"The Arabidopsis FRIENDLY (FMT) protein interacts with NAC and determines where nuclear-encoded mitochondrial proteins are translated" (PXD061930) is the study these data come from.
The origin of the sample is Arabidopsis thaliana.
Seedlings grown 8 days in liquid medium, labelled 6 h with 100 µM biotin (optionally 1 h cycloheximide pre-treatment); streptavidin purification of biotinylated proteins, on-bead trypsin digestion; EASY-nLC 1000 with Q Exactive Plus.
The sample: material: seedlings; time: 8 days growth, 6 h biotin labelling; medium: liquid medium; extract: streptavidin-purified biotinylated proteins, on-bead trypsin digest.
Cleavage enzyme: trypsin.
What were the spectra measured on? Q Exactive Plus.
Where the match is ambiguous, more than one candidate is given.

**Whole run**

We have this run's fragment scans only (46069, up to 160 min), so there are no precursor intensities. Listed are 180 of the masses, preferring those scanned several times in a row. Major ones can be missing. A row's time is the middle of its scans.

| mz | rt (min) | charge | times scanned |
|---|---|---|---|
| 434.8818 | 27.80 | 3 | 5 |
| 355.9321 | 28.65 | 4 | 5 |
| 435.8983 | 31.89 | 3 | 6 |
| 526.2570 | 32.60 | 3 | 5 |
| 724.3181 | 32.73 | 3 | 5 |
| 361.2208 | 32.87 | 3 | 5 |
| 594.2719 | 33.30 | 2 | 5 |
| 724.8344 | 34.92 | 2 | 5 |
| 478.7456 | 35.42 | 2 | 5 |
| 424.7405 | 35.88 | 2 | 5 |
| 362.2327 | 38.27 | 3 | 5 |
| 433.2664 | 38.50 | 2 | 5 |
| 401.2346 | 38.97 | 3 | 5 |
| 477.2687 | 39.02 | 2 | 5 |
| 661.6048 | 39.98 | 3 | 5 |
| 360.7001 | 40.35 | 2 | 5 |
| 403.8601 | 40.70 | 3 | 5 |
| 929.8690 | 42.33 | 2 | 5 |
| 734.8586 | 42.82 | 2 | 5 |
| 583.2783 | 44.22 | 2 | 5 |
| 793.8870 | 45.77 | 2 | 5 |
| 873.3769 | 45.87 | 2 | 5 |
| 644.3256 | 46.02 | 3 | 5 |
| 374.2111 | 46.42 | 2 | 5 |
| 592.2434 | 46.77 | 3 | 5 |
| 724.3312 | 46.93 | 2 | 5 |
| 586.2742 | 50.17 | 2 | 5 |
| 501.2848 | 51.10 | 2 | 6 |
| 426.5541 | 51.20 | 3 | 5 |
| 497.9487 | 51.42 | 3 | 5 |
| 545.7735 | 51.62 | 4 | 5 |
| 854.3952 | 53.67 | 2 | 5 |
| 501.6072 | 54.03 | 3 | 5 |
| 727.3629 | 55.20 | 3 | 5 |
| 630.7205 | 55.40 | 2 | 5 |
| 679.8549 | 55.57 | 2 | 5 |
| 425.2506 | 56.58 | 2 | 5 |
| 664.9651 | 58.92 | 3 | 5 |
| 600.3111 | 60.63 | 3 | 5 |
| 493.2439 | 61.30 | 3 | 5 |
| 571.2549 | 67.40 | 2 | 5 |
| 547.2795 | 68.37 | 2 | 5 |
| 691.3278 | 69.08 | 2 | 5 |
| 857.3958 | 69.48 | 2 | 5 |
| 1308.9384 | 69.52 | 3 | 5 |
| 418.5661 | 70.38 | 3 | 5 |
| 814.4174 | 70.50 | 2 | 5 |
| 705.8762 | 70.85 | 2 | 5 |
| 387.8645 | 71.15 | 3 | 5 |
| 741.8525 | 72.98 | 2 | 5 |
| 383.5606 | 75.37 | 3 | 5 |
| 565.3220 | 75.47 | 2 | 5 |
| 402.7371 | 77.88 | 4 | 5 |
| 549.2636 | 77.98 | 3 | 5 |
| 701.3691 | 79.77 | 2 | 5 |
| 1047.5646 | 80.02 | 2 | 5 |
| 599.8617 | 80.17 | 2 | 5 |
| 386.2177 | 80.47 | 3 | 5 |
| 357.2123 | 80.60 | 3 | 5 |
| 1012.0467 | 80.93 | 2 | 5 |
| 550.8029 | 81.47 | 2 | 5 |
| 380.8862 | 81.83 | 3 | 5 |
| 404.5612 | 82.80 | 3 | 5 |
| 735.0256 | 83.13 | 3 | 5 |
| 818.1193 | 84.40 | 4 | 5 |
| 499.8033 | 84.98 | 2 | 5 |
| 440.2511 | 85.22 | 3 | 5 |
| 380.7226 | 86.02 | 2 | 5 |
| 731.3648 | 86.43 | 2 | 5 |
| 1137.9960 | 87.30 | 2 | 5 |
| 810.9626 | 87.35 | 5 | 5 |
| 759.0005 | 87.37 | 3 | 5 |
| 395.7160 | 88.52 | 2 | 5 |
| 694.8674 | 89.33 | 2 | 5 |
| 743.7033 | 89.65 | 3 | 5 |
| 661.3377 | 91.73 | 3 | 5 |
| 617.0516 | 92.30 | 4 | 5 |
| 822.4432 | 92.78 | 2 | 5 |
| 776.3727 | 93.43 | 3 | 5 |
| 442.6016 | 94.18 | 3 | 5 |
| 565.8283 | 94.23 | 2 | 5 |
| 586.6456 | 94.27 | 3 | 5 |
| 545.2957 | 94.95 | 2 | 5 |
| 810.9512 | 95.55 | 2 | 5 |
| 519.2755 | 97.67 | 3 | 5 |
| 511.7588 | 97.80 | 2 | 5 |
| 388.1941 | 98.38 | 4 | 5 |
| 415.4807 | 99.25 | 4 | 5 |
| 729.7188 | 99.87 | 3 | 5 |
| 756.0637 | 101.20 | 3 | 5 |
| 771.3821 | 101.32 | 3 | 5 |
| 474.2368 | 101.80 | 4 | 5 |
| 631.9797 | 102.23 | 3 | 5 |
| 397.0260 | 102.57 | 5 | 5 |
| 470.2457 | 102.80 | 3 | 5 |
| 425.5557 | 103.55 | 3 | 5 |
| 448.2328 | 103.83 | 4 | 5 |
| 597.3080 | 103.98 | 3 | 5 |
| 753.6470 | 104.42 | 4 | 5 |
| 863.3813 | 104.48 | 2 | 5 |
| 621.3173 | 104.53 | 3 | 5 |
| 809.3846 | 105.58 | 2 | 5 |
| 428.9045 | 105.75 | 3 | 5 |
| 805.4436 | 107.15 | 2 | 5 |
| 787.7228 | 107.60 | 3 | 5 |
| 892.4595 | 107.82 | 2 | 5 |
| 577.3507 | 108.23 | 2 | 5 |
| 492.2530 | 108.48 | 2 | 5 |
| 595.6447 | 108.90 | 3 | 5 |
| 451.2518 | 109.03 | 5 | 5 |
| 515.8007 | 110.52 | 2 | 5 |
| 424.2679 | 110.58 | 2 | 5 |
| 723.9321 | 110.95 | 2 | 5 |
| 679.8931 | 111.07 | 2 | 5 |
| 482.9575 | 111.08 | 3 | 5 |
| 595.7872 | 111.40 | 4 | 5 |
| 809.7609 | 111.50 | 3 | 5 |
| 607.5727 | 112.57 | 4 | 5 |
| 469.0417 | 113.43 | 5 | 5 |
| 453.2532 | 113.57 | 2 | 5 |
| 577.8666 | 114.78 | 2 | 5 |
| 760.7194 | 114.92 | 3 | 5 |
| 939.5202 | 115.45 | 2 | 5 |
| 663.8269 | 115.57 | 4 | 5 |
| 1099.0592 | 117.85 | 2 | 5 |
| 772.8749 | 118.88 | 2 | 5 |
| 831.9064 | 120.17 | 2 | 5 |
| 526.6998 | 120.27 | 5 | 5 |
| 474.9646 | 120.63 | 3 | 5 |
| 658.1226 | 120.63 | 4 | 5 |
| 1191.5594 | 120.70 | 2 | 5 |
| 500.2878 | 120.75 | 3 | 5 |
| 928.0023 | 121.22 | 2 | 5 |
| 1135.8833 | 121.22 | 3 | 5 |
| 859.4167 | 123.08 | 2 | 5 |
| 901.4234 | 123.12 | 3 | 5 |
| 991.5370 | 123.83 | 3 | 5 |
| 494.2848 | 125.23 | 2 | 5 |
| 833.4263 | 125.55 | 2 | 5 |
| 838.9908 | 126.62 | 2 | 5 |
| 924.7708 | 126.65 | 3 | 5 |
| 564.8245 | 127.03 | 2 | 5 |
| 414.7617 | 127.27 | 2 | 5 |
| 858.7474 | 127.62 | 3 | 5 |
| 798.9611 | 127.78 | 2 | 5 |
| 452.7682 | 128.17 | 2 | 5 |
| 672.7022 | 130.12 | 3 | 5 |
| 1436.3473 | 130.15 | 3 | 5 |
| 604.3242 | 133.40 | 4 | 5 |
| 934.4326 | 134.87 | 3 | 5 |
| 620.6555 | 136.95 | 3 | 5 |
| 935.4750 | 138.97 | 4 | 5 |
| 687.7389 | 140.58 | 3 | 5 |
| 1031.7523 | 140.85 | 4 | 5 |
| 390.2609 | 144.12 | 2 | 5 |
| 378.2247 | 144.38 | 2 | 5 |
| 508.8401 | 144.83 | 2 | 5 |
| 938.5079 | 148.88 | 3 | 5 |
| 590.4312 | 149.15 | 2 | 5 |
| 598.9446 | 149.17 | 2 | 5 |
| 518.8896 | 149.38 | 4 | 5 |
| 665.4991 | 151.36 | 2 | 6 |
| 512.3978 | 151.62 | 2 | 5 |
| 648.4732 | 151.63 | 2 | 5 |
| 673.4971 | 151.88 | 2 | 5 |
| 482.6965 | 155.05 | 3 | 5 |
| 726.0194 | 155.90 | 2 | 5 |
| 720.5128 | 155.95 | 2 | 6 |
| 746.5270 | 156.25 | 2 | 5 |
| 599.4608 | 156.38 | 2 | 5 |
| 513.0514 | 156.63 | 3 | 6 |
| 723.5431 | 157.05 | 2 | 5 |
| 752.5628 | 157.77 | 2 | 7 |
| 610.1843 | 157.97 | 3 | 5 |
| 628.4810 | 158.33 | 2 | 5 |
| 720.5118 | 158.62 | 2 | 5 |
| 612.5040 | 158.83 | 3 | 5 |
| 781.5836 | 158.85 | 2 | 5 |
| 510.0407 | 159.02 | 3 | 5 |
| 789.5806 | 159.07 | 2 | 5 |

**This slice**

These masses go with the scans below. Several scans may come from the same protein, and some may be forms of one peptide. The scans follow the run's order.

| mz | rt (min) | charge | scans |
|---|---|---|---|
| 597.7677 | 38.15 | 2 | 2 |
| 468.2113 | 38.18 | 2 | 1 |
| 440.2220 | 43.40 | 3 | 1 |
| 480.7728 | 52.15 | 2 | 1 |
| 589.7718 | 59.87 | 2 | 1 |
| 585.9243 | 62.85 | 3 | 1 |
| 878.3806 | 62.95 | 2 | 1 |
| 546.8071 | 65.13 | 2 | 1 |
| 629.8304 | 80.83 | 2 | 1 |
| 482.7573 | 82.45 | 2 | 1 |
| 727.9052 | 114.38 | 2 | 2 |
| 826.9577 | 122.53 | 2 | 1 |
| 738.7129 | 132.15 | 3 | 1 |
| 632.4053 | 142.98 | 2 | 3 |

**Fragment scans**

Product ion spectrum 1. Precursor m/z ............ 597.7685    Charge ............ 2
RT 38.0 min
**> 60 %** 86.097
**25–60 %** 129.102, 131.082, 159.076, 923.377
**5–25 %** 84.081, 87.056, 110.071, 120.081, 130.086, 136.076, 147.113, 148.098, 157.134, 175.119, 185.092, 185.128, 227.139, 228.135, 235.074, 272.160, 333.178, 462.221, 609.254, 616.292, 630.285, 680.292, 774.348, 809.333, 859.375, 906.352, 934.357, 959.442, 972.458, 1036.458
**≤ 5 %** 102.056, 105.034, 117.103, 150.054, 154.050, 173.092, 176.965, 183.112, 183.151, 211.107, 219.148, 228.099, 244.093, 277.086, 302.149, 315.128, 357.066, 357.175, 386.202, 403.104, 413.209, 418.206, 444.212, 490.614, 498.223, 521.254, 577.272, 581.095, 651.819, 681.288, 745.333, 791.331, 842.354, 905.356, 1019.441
Putative peptide: SALNEAM[Oxidation]EGEK, almost certain, 99%
Source protein: Protein DA1-related 1 (DAR1, Q8W4F0)
Annotation:
ion	m/z
y1+	147.113
y3+	333.178
y4+	462.221
y5+	609.254
y6+	680.292
y7+	809.333
y8+	923.377
y9+	1036.458
b2+	159.076
b3+	272.160
b4+	386.202
y1-H2O+	129.102
y1-NH3+	130.086
y4-H2O+	444.212
y6-CH4SO+	616.292
y7-CH4SO+	745.333
y7-H2O+	791.331
y8-CH4SO+	859.375
y8-NH3+	906.352
y9-CH4SO+	972.458
y9-NH3+	1019.441
b5-NH3+	498.223
a2+	131.082
internal-AL-CO	157.134
internal-AL	185.128
internal-LN	228.135
internal-NE	244.093
internal-M[Oxidation]E	277.086
internal-NEA	315.128
internal-LNE	357.175
K-NH3 immonium	84.081
L/I immonium	86.097
N immonium	87.056
E immonium	102.056

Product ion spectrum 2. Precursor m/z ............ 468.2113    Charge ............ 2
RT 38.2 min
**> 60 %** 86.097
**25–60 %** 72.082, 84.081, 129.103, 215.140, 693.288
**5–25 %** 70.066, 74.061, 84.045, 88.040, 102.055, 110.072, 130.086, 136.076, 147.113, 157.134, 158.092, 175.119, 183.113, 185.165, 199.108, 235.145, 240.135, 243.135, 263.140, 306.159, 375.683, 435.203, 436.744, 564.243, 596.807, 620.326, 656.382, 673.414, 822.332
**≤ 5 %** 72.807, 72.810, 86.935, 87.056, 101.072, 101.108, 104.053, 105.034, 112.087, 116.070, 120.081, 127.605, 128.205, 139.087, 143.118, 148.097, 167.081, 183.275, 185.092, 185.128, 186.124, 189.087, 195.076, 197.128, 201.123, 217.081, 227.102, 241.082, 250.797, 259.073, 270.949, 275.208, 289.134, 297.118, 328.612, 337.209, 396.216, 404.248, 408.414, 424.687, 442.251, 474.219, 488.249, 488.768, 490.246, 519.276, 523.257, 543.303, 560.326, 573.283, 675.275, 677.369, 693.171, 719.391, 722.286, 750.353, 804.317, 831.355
Putative peptide: LEEEEMR, almost certain, 99%
Source protein: Protein DA1-related 1 (DAR1, Q8W4F0)
Annotation:
ion	m/z
y1+	175.119
y2+	306.159
y3+	435.203
y4+	564.243
y5+	693.288
y6+	822.332
b2+	243.135
y1-NH3+	158.092
y2-NH3+	289.134
y5-H2O+	675.275
y6-H2O+	804.317
a2+	215.140
E-H2O immonium	84.045
L/I immonium	86.097
E immonium	102.055
M immonium	104.053
R-NH3 immonium	112.087

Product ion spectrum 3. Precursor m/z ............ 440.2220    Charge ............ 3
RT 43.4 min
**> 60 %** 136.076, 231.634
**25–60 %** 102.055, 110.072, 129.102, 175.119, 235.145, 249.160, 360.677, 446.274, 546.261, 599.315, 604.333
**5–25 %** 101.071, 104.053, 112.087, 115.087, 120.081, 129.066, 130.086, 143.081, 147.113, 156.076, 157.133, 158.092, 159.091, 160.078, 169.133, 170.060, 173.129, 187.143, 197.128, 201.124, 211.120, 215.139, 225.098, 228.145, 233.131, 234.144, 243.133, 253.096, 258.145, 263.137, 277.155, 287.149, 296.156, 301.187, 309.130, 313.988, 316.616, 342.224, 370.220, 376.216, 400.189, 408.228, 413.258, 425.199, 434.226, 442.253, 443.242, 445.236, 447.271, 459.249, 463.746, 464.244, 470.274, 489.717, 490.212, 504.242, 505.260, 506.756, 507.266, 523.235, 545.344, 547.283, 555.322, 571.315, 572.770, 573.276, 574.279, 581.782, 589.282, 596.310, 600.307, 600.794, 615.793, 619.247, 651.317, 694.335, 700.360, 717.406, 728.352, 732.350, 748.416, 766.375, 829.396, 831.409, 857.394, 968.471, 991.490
Putative peptide: ARLEEEEMRR, almost certain, 99%
Source protein: Protein DA1-related 1 (DAR1, Q8W4F0)
Annotation:
ion	m/z
y1+	175.119
y3++	231.634
y4++	296.156
y5++	360.677
y6++	425.199
y7++	489.717
y8++	546.261
b2+	228.145
b4+	470.274
b5+	599.315
b6+	728.352
b7+	857.394
b9++	572.770
y1-NH3+	158.092
y3-NH3+	445.236
y4-NH3+	574.279
y4-H2O++	287.149
y9-NH3++	615.793
b2-NH3+	211.120
a6+	700.360
precursor-H2O+++	434.226
E immonium	102.055
M immonium	104.053
R-NH3 immonium	112.087

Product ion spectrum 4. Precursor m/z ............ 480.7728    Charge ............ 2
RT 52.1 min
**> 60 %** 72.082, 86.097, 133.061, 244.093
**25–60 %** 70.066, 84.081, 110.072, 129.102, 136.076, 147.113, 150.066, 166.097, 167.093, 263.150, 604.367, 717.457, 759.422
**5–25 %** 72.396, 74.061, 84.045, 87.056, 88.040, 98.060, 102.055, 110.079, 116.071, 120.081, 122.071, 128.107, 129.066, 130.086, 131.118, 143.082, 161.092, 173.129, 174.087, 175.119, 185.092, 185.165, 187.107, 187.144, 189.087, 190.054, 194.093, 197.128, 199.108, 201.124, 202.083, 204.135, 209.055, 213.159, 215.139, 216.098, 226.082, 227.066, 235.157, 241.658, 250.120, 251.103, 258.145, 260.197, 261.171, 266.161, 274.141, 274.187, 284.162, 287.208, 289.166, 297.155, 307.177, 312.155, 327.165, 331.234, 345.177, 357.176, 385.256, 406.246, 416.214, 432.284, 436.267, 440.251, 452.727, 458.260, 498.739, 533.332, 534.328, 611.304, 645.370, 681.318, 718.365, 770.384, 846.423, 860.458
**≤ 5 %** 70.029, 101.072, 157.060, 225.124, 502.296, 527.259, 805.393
Putative peptide: DQLATTAIK, almost certain, 99%
Source protein: Exportin-2 (CAS, Q9ZPY7)
Annotation:
ion	m/z
y1+	147.113
y2+	260.197
y3+	331.234
y4+	432.284
y5+	533.332
y6+	604.367
y7+	717.457
b2+	244.093
b3+	357.176
y1-H2O+	129.102
y1-NH3+	130.086
b2-H2O+	226.082
b2-NH3+	227.066
a1+	88.040
a2+	216.098
internal-ATT	274.141
internal-ATTA	345.177
T immonium	74.061
Q-NH3 immonium	84.045
K-NH3 immonium	84.081
L/I immonium	86.097
Q immonium	101.072

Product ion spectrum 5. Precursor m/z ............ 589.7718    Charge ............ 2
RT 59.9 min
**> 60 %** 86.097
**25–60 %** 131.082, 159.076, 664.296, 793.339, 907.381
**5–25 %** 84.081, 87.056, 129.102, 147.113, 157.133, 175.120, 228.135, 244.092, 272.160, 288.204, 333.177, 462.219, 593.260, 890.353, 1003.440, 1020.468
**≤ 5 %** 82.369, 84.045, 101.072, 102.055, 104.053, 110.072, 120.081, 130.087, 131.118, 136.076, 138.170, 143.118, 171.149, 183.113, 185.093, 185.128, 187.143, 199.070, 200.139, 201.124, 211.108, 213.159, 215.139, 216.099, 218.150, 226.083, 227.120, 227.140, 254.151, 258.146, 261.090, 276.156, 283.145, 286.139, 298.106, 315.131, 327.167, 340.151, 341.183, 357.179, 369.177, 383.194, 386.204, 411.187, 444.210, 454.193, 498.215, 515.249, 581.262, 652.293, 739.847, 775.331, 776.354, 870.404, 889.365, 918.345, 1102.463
Relative to scan 1, the neutral mass is about 15.99 Da lighter. The peaks in common include that scan's b2+, b3+, b4+, y1+, y3+ and y4+. Shifted by that mass: that scan's y5+ to 593.260, y6+ to 664.296, y7+ to 793.339, y8+ to 907.381, y9+ to 1020.468.
Putative peptide: SALNEAMEGEK, almost certain, 99%
Source protein: Protein DA1-related 1 (DAR1, Q8W4F0)
Annotation:
ion	m/z
y1+	147.113
y2+	276.156
y3+	333.177
y4+	462.219
y5+	593.260
y6+	664.296
y7+	793.339
y8+	907.381
y8++	454.193
y9+	1020.468
b2+	159.076
b3+	272.160
b4+	386.204
b5+	515.249
y1-H2O+	129.102
y1-NH3+	130.087
y2-H2O+	258.146
y4-H2O+	444.210
y7-H2O+	775.331
y8-H2O+	889.365
y8-NH3+	890.353
y9-NH3+	1003.440
b3-H2O+	254.151
b4-NH3+	369.177
b5-NH3+	498.215
a2+	131.082
precursor-NH3++	581.262
internal-AL-CO	157.133
internal-AL	185.128
internal-LN-CO	200.139
internal-NE-CO	216.099
internal-NE-H2O	226.083
internal-LN	228.135
internal-NE	244.092
internal-ME	261.090
internal-NEA	315.131
internal-LNE	357.179
E-H2O immonium	84.045
K-NH3 immonium	84.081
L/I immonium	86.097
N immonium	87.056
E immonium	102.055
M immonium	104.053

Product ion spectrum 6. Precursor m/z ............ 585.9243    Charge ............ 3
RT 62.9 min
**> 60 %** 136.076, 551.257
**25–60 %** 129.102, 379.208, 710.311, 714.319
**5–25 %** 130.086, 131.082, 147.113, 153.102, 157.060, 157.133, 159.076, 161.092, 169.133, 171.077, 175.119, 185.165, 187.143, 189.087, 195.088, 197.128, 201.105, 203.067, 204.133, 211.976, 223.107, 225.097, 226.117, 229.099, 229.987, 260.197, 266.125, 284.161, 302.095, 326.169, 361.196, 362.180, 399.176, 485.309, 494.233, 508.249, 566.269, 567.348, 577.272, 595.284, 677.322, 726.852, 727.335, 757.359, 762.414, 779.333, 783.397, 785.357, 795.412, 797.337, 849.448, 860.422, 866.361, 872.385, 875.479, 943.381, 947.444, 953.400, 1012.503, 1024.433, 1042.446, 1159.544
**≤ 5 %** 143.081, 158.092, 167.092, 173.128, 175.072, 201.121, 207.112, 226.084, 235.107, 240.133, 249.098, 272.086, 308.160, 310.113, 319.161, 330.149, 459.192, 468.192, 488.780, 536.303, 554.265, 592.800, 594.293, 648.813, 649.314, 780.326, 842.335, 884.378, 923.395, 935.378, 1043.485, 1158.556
Putative peptide: HQIESDSSSAYGDGFR, almost certain, 99%
Source protein: Protein DA1-related 1 (DAR1, Q8W4F0)
Annotation:
ion	m/z
y1+	175.119
y4+	494.233
y5+	551.257
y6+	714.319
y7+	785.357
y8+	872.385
b2+	266.125
b3+	379.208
b4+	508.249
b5+	595.284
b6+	710.311
b7+	797.337
b7++	399.176
b8+	884.378
b10+	1042.446
y1-NH3+	158.092
b2-NH3+	249.098
b3-H2O+	361.196
b3-NH3+	362.180
b5-H2O+	577.272
b7-H2O+	779.333
b7-NH3+	780.326
b8-H2O+	866.361
b9-H2O+	953.400
b10-H2O+	1024.433
internal-SA-CO	131.082
internal-SS-H2O	157.060
internal-SA	159.076
internal-SS	175.072
internal-SD	203.067
internal-AY-CO	207.112
internal-AY	235.107
Y immonium	136.076

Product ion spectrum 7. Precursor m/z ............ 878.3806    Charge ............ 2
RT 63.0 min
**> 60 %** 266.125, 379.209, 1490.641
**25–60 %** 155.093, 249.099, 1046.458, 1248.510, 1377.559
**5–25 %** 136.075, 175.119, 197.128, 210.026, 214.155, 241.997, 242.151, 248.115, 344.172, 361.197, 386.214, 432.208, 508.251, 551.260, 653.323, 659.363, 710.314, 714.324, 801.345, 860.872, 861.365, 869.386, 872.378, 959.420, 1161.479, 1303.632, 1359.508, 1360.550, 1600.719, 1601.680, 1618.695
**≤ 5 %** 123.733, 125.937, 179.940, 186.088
Same neutral mass as scan 6, in a different charge state and at about the same time. Shared peaks include that scan's b2+, b3+, b4+, b6+, y1+, y5+ and y6+.
Putative peptide: HQIESDSSSAYGDGFR, almost certain, 99%
Source protein: Protein DA1-related 1 (DAR1, Q8W4F0)
Annotation:
ion	m/z
y1+	175.119
y5+	551.260
y6+	714.324
y9+	959.420
y10+	1046.458
y11+	1161.479
y12+	1248.510
y14+	1490.641
y15+	1618.695
b2+	266.125
b3+	379.209
b4+	508.251
b6+	710.314
b13+	1377.559
y15-NH3+	1601.680
y15-NH3++	801.345
b2-H2O+	248.115
b2-NH3+	249.099
b3-H2O+	361.197
precursor-H2O++	869.386
internal-QI-CO	214.155
internal-QI	242.151
Y immonium	136.075

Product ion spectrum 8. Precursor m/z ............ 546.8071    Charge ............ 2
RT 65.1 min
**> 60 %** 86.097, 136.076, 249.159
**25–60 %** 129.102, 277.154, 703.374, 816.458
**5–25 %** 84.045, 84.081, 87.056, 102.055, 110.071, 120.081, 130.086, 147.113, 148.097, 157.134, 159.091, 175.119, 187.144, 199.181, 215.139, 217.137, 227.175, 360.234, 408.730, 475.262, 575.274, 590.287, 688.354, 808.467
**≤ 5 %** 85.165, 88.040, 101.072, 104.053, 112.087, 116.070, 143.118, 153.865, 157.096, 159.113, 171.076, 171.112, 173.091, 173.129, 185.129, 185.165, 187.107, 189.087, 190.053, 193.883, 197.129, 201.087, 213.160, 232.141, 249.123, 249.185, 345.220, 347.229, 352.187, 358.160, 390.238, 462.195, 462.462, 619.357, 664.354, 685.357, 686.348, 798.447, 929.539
Putative peptide: YLILDDGRK, almost certain, 99%
Source protein: Protein DA1-related 1 (DAR1, Q8W4F0)
Annotation:
ion	m/z
y1+	147.113
y3+	360.234
y4+	475.262
y5+	590.287
y6+	703.374
y6++	352.187
y7+	816.458
y7++	408.730
y8+	929.539
b2+	277.154
b3+	390.238
y1-H2O+	129.102
y1-NH3+	130.086
y6-H2O+	685.357
y6-NH3+	686.348
y7-H2O+	798.447
a2+	249.159
internal-LI-CO	199.181
internal-LI	227.175
K-NH3 immonium	84.081
L/I immonium	86.097
D immonium	88.040
R-NH3 immonium	112.087
Y immonium	136.076

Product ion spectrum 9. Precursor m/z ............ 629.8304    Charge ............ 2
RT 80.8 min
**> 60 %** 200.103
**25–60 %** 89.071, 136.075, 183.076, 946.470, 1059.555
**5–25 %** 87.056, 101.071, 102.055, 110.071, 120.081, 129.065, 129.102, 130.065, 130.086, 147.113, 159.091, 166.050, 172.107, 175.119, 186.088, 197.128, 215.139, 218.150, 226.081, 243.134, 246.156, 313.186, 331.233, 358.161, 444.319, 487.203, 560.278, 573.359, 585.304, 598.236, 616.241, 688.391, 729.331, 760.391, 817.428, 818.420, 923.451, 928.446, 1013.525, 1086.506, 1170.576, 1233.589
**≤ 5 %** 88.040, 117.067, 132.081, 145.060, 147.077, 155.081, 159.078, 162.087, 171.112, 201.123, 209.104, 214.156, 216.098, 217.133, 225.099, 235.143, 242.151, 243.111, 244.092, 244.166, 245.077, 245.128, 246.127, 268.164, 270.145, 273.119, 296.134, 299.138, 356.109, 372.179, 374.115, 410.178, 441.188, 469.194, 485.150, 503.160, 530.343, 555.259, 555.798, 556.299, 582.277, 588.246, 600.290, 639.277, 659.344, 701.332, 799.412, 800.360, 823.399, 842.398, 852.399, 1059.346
Putative peptide: AQLEEDELLAK, almost certain, 99%
Source protein: Protein DA1-related 1 (DAR1, Q8W4F0)
Annotation:
ion	m/z
y1+	147.113
y2+	218.150
y3+	331.233
y4+	444.319
y5+	573.359
y6+	688.391
y7+	817.428
y8+	946.470
y9+	1059.555
b2+	200.103
b3+	313.186
y1-H2O+	129.102
y1-NH3+	130.086
y2-NH3+	201.123
y7-H2O+	799.412
y10-H2O++	585.304
b2-NH3+	183.076
a2+	172.107
internal-QL-CO	214.156
internal-LE-CO	215.139
internal-QL	242.151
internal-LE	243.134
internal-ED	245.077
internal-DEL	358.161
internal-LEE	372.179
internal-LEED	487.203
internal-EEDE	503.160
D immonium	88.040
Q immonium	101.071
E immonium	102.055
Probably co-isolated: LGNENQFYYDDNLKR [z=3] - b2+ 171.112, y1+ 175.119, y4+ 530.343, y6+ 760.391, y7+ 923.451, y9+ 1233.589

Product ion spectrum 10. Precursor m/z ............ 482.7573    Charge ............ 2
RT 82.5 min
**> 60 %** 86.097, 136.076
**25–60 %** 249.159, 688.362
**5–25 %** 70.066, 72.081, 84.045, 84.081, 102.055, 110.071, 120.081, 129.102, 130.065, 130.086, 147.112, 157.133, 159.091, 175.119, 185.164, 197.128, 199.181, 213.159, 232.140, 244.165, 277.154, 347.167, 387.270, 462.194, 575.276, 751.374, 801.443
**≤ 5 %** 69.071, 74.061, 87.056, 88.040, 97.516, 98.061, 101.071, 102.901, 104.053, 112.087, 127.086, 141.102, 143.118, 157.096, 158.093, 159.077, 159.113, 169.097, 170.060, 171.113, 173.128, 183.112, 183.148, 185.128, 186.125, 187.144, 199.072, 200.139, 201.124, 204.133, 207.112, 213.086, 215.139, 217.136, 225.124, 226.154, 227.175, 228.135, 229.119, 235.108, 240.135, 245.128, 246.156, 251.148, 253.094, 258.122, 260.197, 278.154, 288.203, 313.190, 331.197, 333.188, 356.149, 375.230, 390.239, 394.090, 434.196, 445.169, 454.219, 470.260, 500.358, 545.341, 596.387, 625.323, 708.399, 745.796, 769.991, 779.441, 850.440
Compared with scan 8, this peptide measures about 128.10 Da lighter. Shared peaks include scan 8's b2+ and b3+. Shifted by that mass: that scan's y3+ to 232.140 (y2+ here), y4+ to 347.167 (y3+ here), y5+ to 462.194 (y4+ here), y6+ to 575.276 (y5+ here), y7+ to 688.362 (y6+ here).
Putative peptide: YLILDDGR, almost certain, 99%
Source protein: Protein DA1-related 1 (DAR1, Q8W4F0)
Annotation:
ion	m/z
y1+	175.119
y2+	232.140
y3+	347.167
y4+	462.194
y5+	575.276
y6+	688.362
y7+	801.443
b2+	277.154
b3+	390.239
y1-NH3+	158.093
y4-NH3+	445.169
a2+	249.159
internal-LI-CO	199.181
internal-LD-CO	201.124
internal-LI	227.175
internal-LD	229.119
L/I immonium	86.097
D immonium	88.040
R-NH3 immonium	112.087
Y immonium	136.076

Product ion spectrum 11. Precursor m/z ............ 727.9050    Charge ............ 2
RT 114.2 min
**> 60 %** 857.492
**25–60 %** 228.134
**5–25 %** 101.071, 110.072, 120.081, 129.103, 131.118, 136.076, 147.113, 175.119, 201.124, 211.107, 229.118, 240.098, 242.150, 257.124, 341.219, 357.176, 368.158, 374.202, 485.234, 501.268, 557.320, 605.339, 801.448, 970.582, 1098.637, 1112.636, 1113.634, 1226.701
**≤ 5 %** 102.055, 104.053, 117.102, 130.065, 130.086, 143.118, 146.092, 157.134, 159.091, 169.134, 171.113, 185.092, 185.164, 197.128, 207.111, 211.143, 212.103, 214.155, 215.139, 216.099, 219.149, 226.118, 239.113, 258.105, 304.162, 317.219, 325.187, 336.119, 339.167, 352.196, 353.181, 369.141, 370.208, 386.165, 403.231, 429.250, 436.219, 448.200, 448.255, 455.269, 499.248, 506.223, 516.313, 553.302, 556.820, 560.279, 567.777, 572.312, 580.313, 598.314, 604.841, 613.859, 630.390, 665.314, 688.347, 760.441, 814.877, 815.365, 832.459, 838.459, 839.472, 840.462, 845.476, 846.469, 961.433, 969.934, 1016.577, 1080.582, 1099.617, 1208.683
Putative peptide: VEQQIPMLLVER, almost certain, 99%
Source protein: Protein DA1-related 1 (DAR1, Q8W4F0)
Annotation:
ion	m/z
y1+	175.119
y2+	304.162
y3+	403.231
y4+	516.313
y6+	760.441
y7+	857.492
y7++	429.250
y8+	970.582
y9+	1098.637
y10+	1226.701
y10++	613.859
b2+	229.118
b3+	357.176
b4+	485.234
b5+	598.314
y7-H2O+	839.472
y7-NH3+	840.462
y10-H2O+	1208.683
y10-H2O++	604.841
y10-NH3++	605.339
b2-H2O+	211.107
b3-H2O+	339.167
b5-H2O+	580.313
a2+	201.124
internal-EQQ-H2O	368.158
internal-QQI	370.208
internal-EQQ	386.165
internal-IPML	455.269
internal-EQQI	499.248
Q immonium	101.071
E immonium	102.055
M immonium	104.053

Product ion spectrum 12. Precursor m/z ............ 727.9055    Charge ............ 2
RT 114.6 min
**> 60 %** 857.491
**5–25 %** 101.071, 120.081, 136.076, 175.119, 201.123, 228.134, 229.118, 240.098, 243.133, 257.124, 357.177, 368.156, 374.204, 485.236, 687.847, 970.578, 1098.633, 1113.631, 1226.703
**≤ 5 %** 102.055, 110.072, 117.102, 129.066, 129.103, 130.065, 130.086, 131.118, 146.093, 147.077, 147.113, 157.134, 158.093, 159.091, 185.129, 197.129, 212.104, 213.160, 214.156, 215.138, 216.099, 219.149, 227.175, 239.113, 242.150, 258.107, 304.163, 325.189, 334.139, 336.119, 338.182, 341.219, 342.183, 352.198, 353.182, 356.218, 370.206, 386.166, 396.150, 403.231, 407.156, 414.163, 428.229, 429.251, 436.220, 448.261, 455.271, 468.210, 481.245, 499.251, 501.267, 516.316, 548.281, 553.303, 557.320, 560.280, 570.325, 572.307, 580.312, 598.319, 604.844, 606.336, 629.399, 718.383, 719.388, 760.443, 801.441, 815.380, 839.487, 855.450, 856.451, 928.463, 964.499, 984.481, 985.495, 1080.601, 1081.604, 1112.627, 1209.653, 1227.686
The same precursor as scan 11 and at about the same time. Shared peaks include that scan's y3+, y4+, y6+, y7+, y7++, y8+, y9+ and y10+.
Putative peptide: VEQQIPMLLVER, almost certain, 99%
Source protein: Protein DA1-related 1 (DAR1, Q8W4F0)
Annotation:
ion	m/z
y1+	175.119
y2+	304.163
y3+	403.231
y4+	516.316
y5+	629.399
y6+	760.443
y7+	857.491
y7++	429.251
y8+	970.578
y9+	1098.633
y10+	1226.703
b2+	229.118
b3+	357.177
b4+	485.236
b5+	598.319
y1-NH3+	158.093
y7-H2O+	839.487
y9-NH3+	1081.604
y10-H2O++	604.844
b4-NH3+	468.210
b5-H2O+	580.312
a2+	201.123
a5+	570.325
precursor-NH3++	719.388
internal-LV	213.160
internal-QI-CO	214.156
internal-LL	227.175
internal-EQ-H2O	240.098
internal-QI	242.150
internal-QQ	257.124
internal-EQ	258.107
internal-IPM	342.183
internal-EQQ-H2O	368.156
internal-QQI	370.206
internal-EQQ	386.166
internal-IPML	455.271
internal-EQQI	499.251
Q immonium	101.071
E immonium	102.055

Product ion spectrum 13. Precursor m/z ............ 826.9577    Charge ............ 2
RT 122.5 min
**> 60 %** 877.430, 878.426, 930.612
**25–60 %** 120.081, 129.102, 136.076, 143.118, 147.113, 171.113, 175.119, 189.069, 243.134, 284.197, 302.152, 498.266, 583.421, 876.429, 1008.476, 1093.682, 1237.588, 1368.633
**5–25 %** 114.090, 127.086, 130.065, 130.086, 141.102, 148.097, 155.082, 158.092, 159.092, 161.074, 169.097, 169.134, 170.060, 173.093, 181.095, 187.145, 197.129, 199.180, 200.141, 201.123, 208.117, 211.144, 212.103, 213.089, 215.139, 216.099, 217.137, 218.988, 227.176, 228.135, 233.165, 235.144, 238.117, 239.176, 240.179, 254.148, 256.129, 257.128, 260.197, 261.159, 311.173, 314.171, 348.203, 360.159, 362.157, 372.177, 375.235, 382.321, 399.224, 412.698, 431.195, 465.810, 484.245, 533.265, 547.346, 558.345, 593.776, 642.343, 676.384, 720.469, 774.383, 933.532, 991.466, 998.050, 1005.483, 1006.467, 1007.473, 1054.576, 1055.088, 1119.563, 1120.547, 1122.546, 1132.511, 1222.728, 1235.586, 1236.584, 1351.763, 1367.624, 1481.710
Putative peptide: GMLEEYPLHPLLLK, almost certain, 99%
Source protein: Tetratricopeptide repeat (TPR)-like superfamily protein (AN1_LOCUS497, A0A654E862)
Annotation:
ion	m/z
y1+	147.113
y2+	260.197
y5+	583.421
y6+	720.469
y8+	930.612
y8++	465.810
y9+	1093.682
y9++	547.346
y10+	1222.728
y11+	1351.763
y11++	676.384
b2+	189.069
b3+	302.152
b4+	431.195
y1-H2O+	129.102
y1-NH3+	130.086
a2+	161.074
internal-PLH	348.203
internal-LEE	372.177
Y immonium	136.076

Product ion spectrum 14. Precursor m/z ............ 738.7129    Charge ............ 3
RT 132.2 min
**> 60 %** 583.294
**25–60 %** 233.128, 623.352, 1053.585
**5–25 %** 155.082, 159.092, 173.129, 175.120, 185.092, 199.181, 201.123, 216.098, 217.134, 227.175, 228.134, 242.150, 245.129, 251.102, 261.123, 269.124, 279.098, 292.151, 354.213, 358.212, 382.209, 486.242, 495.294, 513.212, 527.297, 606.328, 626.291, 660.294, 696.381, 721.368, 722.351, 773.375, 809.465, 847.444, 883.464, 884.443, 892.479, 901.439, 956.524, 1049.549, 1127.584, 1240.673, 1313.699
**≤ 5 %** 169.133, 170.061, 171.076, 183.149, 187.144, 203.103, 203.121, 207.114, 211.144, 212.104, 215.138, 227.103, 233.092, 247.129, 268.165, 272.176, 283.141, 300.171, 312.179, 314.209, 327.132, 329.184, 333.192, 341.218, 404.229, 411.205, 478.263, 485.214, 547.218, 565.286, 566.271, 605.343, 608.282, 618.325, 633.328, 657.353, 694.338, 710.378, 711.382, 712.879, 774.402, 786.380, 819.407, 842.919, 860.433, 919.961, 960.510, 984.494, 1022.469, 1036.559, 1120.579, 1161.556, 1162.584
Putative peptide: YDPGNILQPYPFLIPSSHR, almost certain, 99%
Source protein: Protein DA1-related 1 (DAR1, Q8W4F0)
Annotation:
ion	m/z
y1+	175.120
y2+	312.179
y4+	486.242
y5+	583.294
y5++	292.151
y6+	696.381
y7+	809.465
y8+	956.524
y9+	1053.585
y9++	527.297
y11+	1313.699
y11++	657.353
b2+	279.098
b5+	547.218
b6+	660.294
b7+	773.375
b8+	901.439
b10+	1161.556
y5-H2O+	565.286
y5-NH3+	566.271
y5-H2O++	283.141
y9-NH3+	1036.559
y12-NH3++	712.879
a2+	251.102
internal-PG	155.082
internal-IP-CO	183.149
internal-PS	185.092
internal-IL-CO	199.181
internal-IP	211.144
internal-PF-CO	217.134
internal-IL	227.175
internal-NI	228.134
internal-PY-CO	233.128
internal-LQ	242.150
internal-PF	245.129
internal-PY	261.123
internal-PGN	269.124
internal-NIL	341.218
internal-PFL	358.212
internal-PGNI	382.209
internal-PGNIL	495.294
internal-PYPFL	618.325
internal-PGNILQ	623.352

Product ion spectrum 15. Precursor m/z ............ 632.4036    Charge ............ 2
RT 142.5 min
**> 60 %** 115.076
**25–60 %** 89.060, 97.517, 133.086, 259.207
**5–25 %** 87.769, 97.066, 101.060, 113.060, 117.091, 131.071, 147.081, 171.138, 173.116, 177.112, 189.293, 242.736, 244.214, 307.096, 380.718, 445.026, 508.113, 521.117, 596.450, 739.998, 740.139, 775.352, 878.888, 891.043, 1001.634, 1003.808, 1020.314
Putative peptide: unidentified

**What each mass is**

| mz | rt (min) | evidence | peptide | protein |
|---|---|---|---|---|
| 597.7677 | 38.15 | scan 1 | SALNEAM[Oxidation]EGEK | DAR1 |
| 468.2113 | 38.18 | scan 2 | LEEEEMR | DAR1 |
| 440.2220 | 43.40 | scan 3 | ARLEEEEMRR | DAR1 |
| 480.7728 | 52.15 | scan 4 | DQLATTAIK | CAS |
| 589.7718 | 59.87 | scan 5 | SALNEAMEGEK | DAR1 |
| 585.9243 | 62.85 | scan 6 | HQIESDSSSAYGDGFR | DAR1 |
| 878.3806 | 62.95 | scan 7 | HQIESDSSSAYGDGFR | DAR1 |
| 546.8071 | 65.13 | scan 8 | YLILDDGRK | DAR1 |
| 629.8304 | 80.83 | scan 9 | AQLEEDELLAK | DAR1 |
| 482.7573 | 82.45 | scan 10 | YLILDDGR | DAR1 |
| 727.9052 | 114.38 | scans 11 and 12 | VEQQIPMLLVER | DAR1 |
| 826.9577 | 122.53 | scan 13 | GMLEEYPLHPLLLK | Tetratricopeptide repeat (TPR)-like superfamily protein (A0A654E862) |
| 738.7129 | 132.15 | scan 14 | YDPGNILQPYPFLIPSSHR | DAR1 |
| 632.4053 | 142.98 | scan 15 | unknown | - |

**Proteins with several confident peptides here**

- Scans 1, 2, 3, 5, 6, 7, 8, 9, 10, 11, 12 and 14: 9 peptides of Protein DA1-related 1 (DAR1, Q8W4F0). These scans cover residues 134-143, 146-156, 170-188, 302-310, 344-366 and 513-528 of its 553 residues.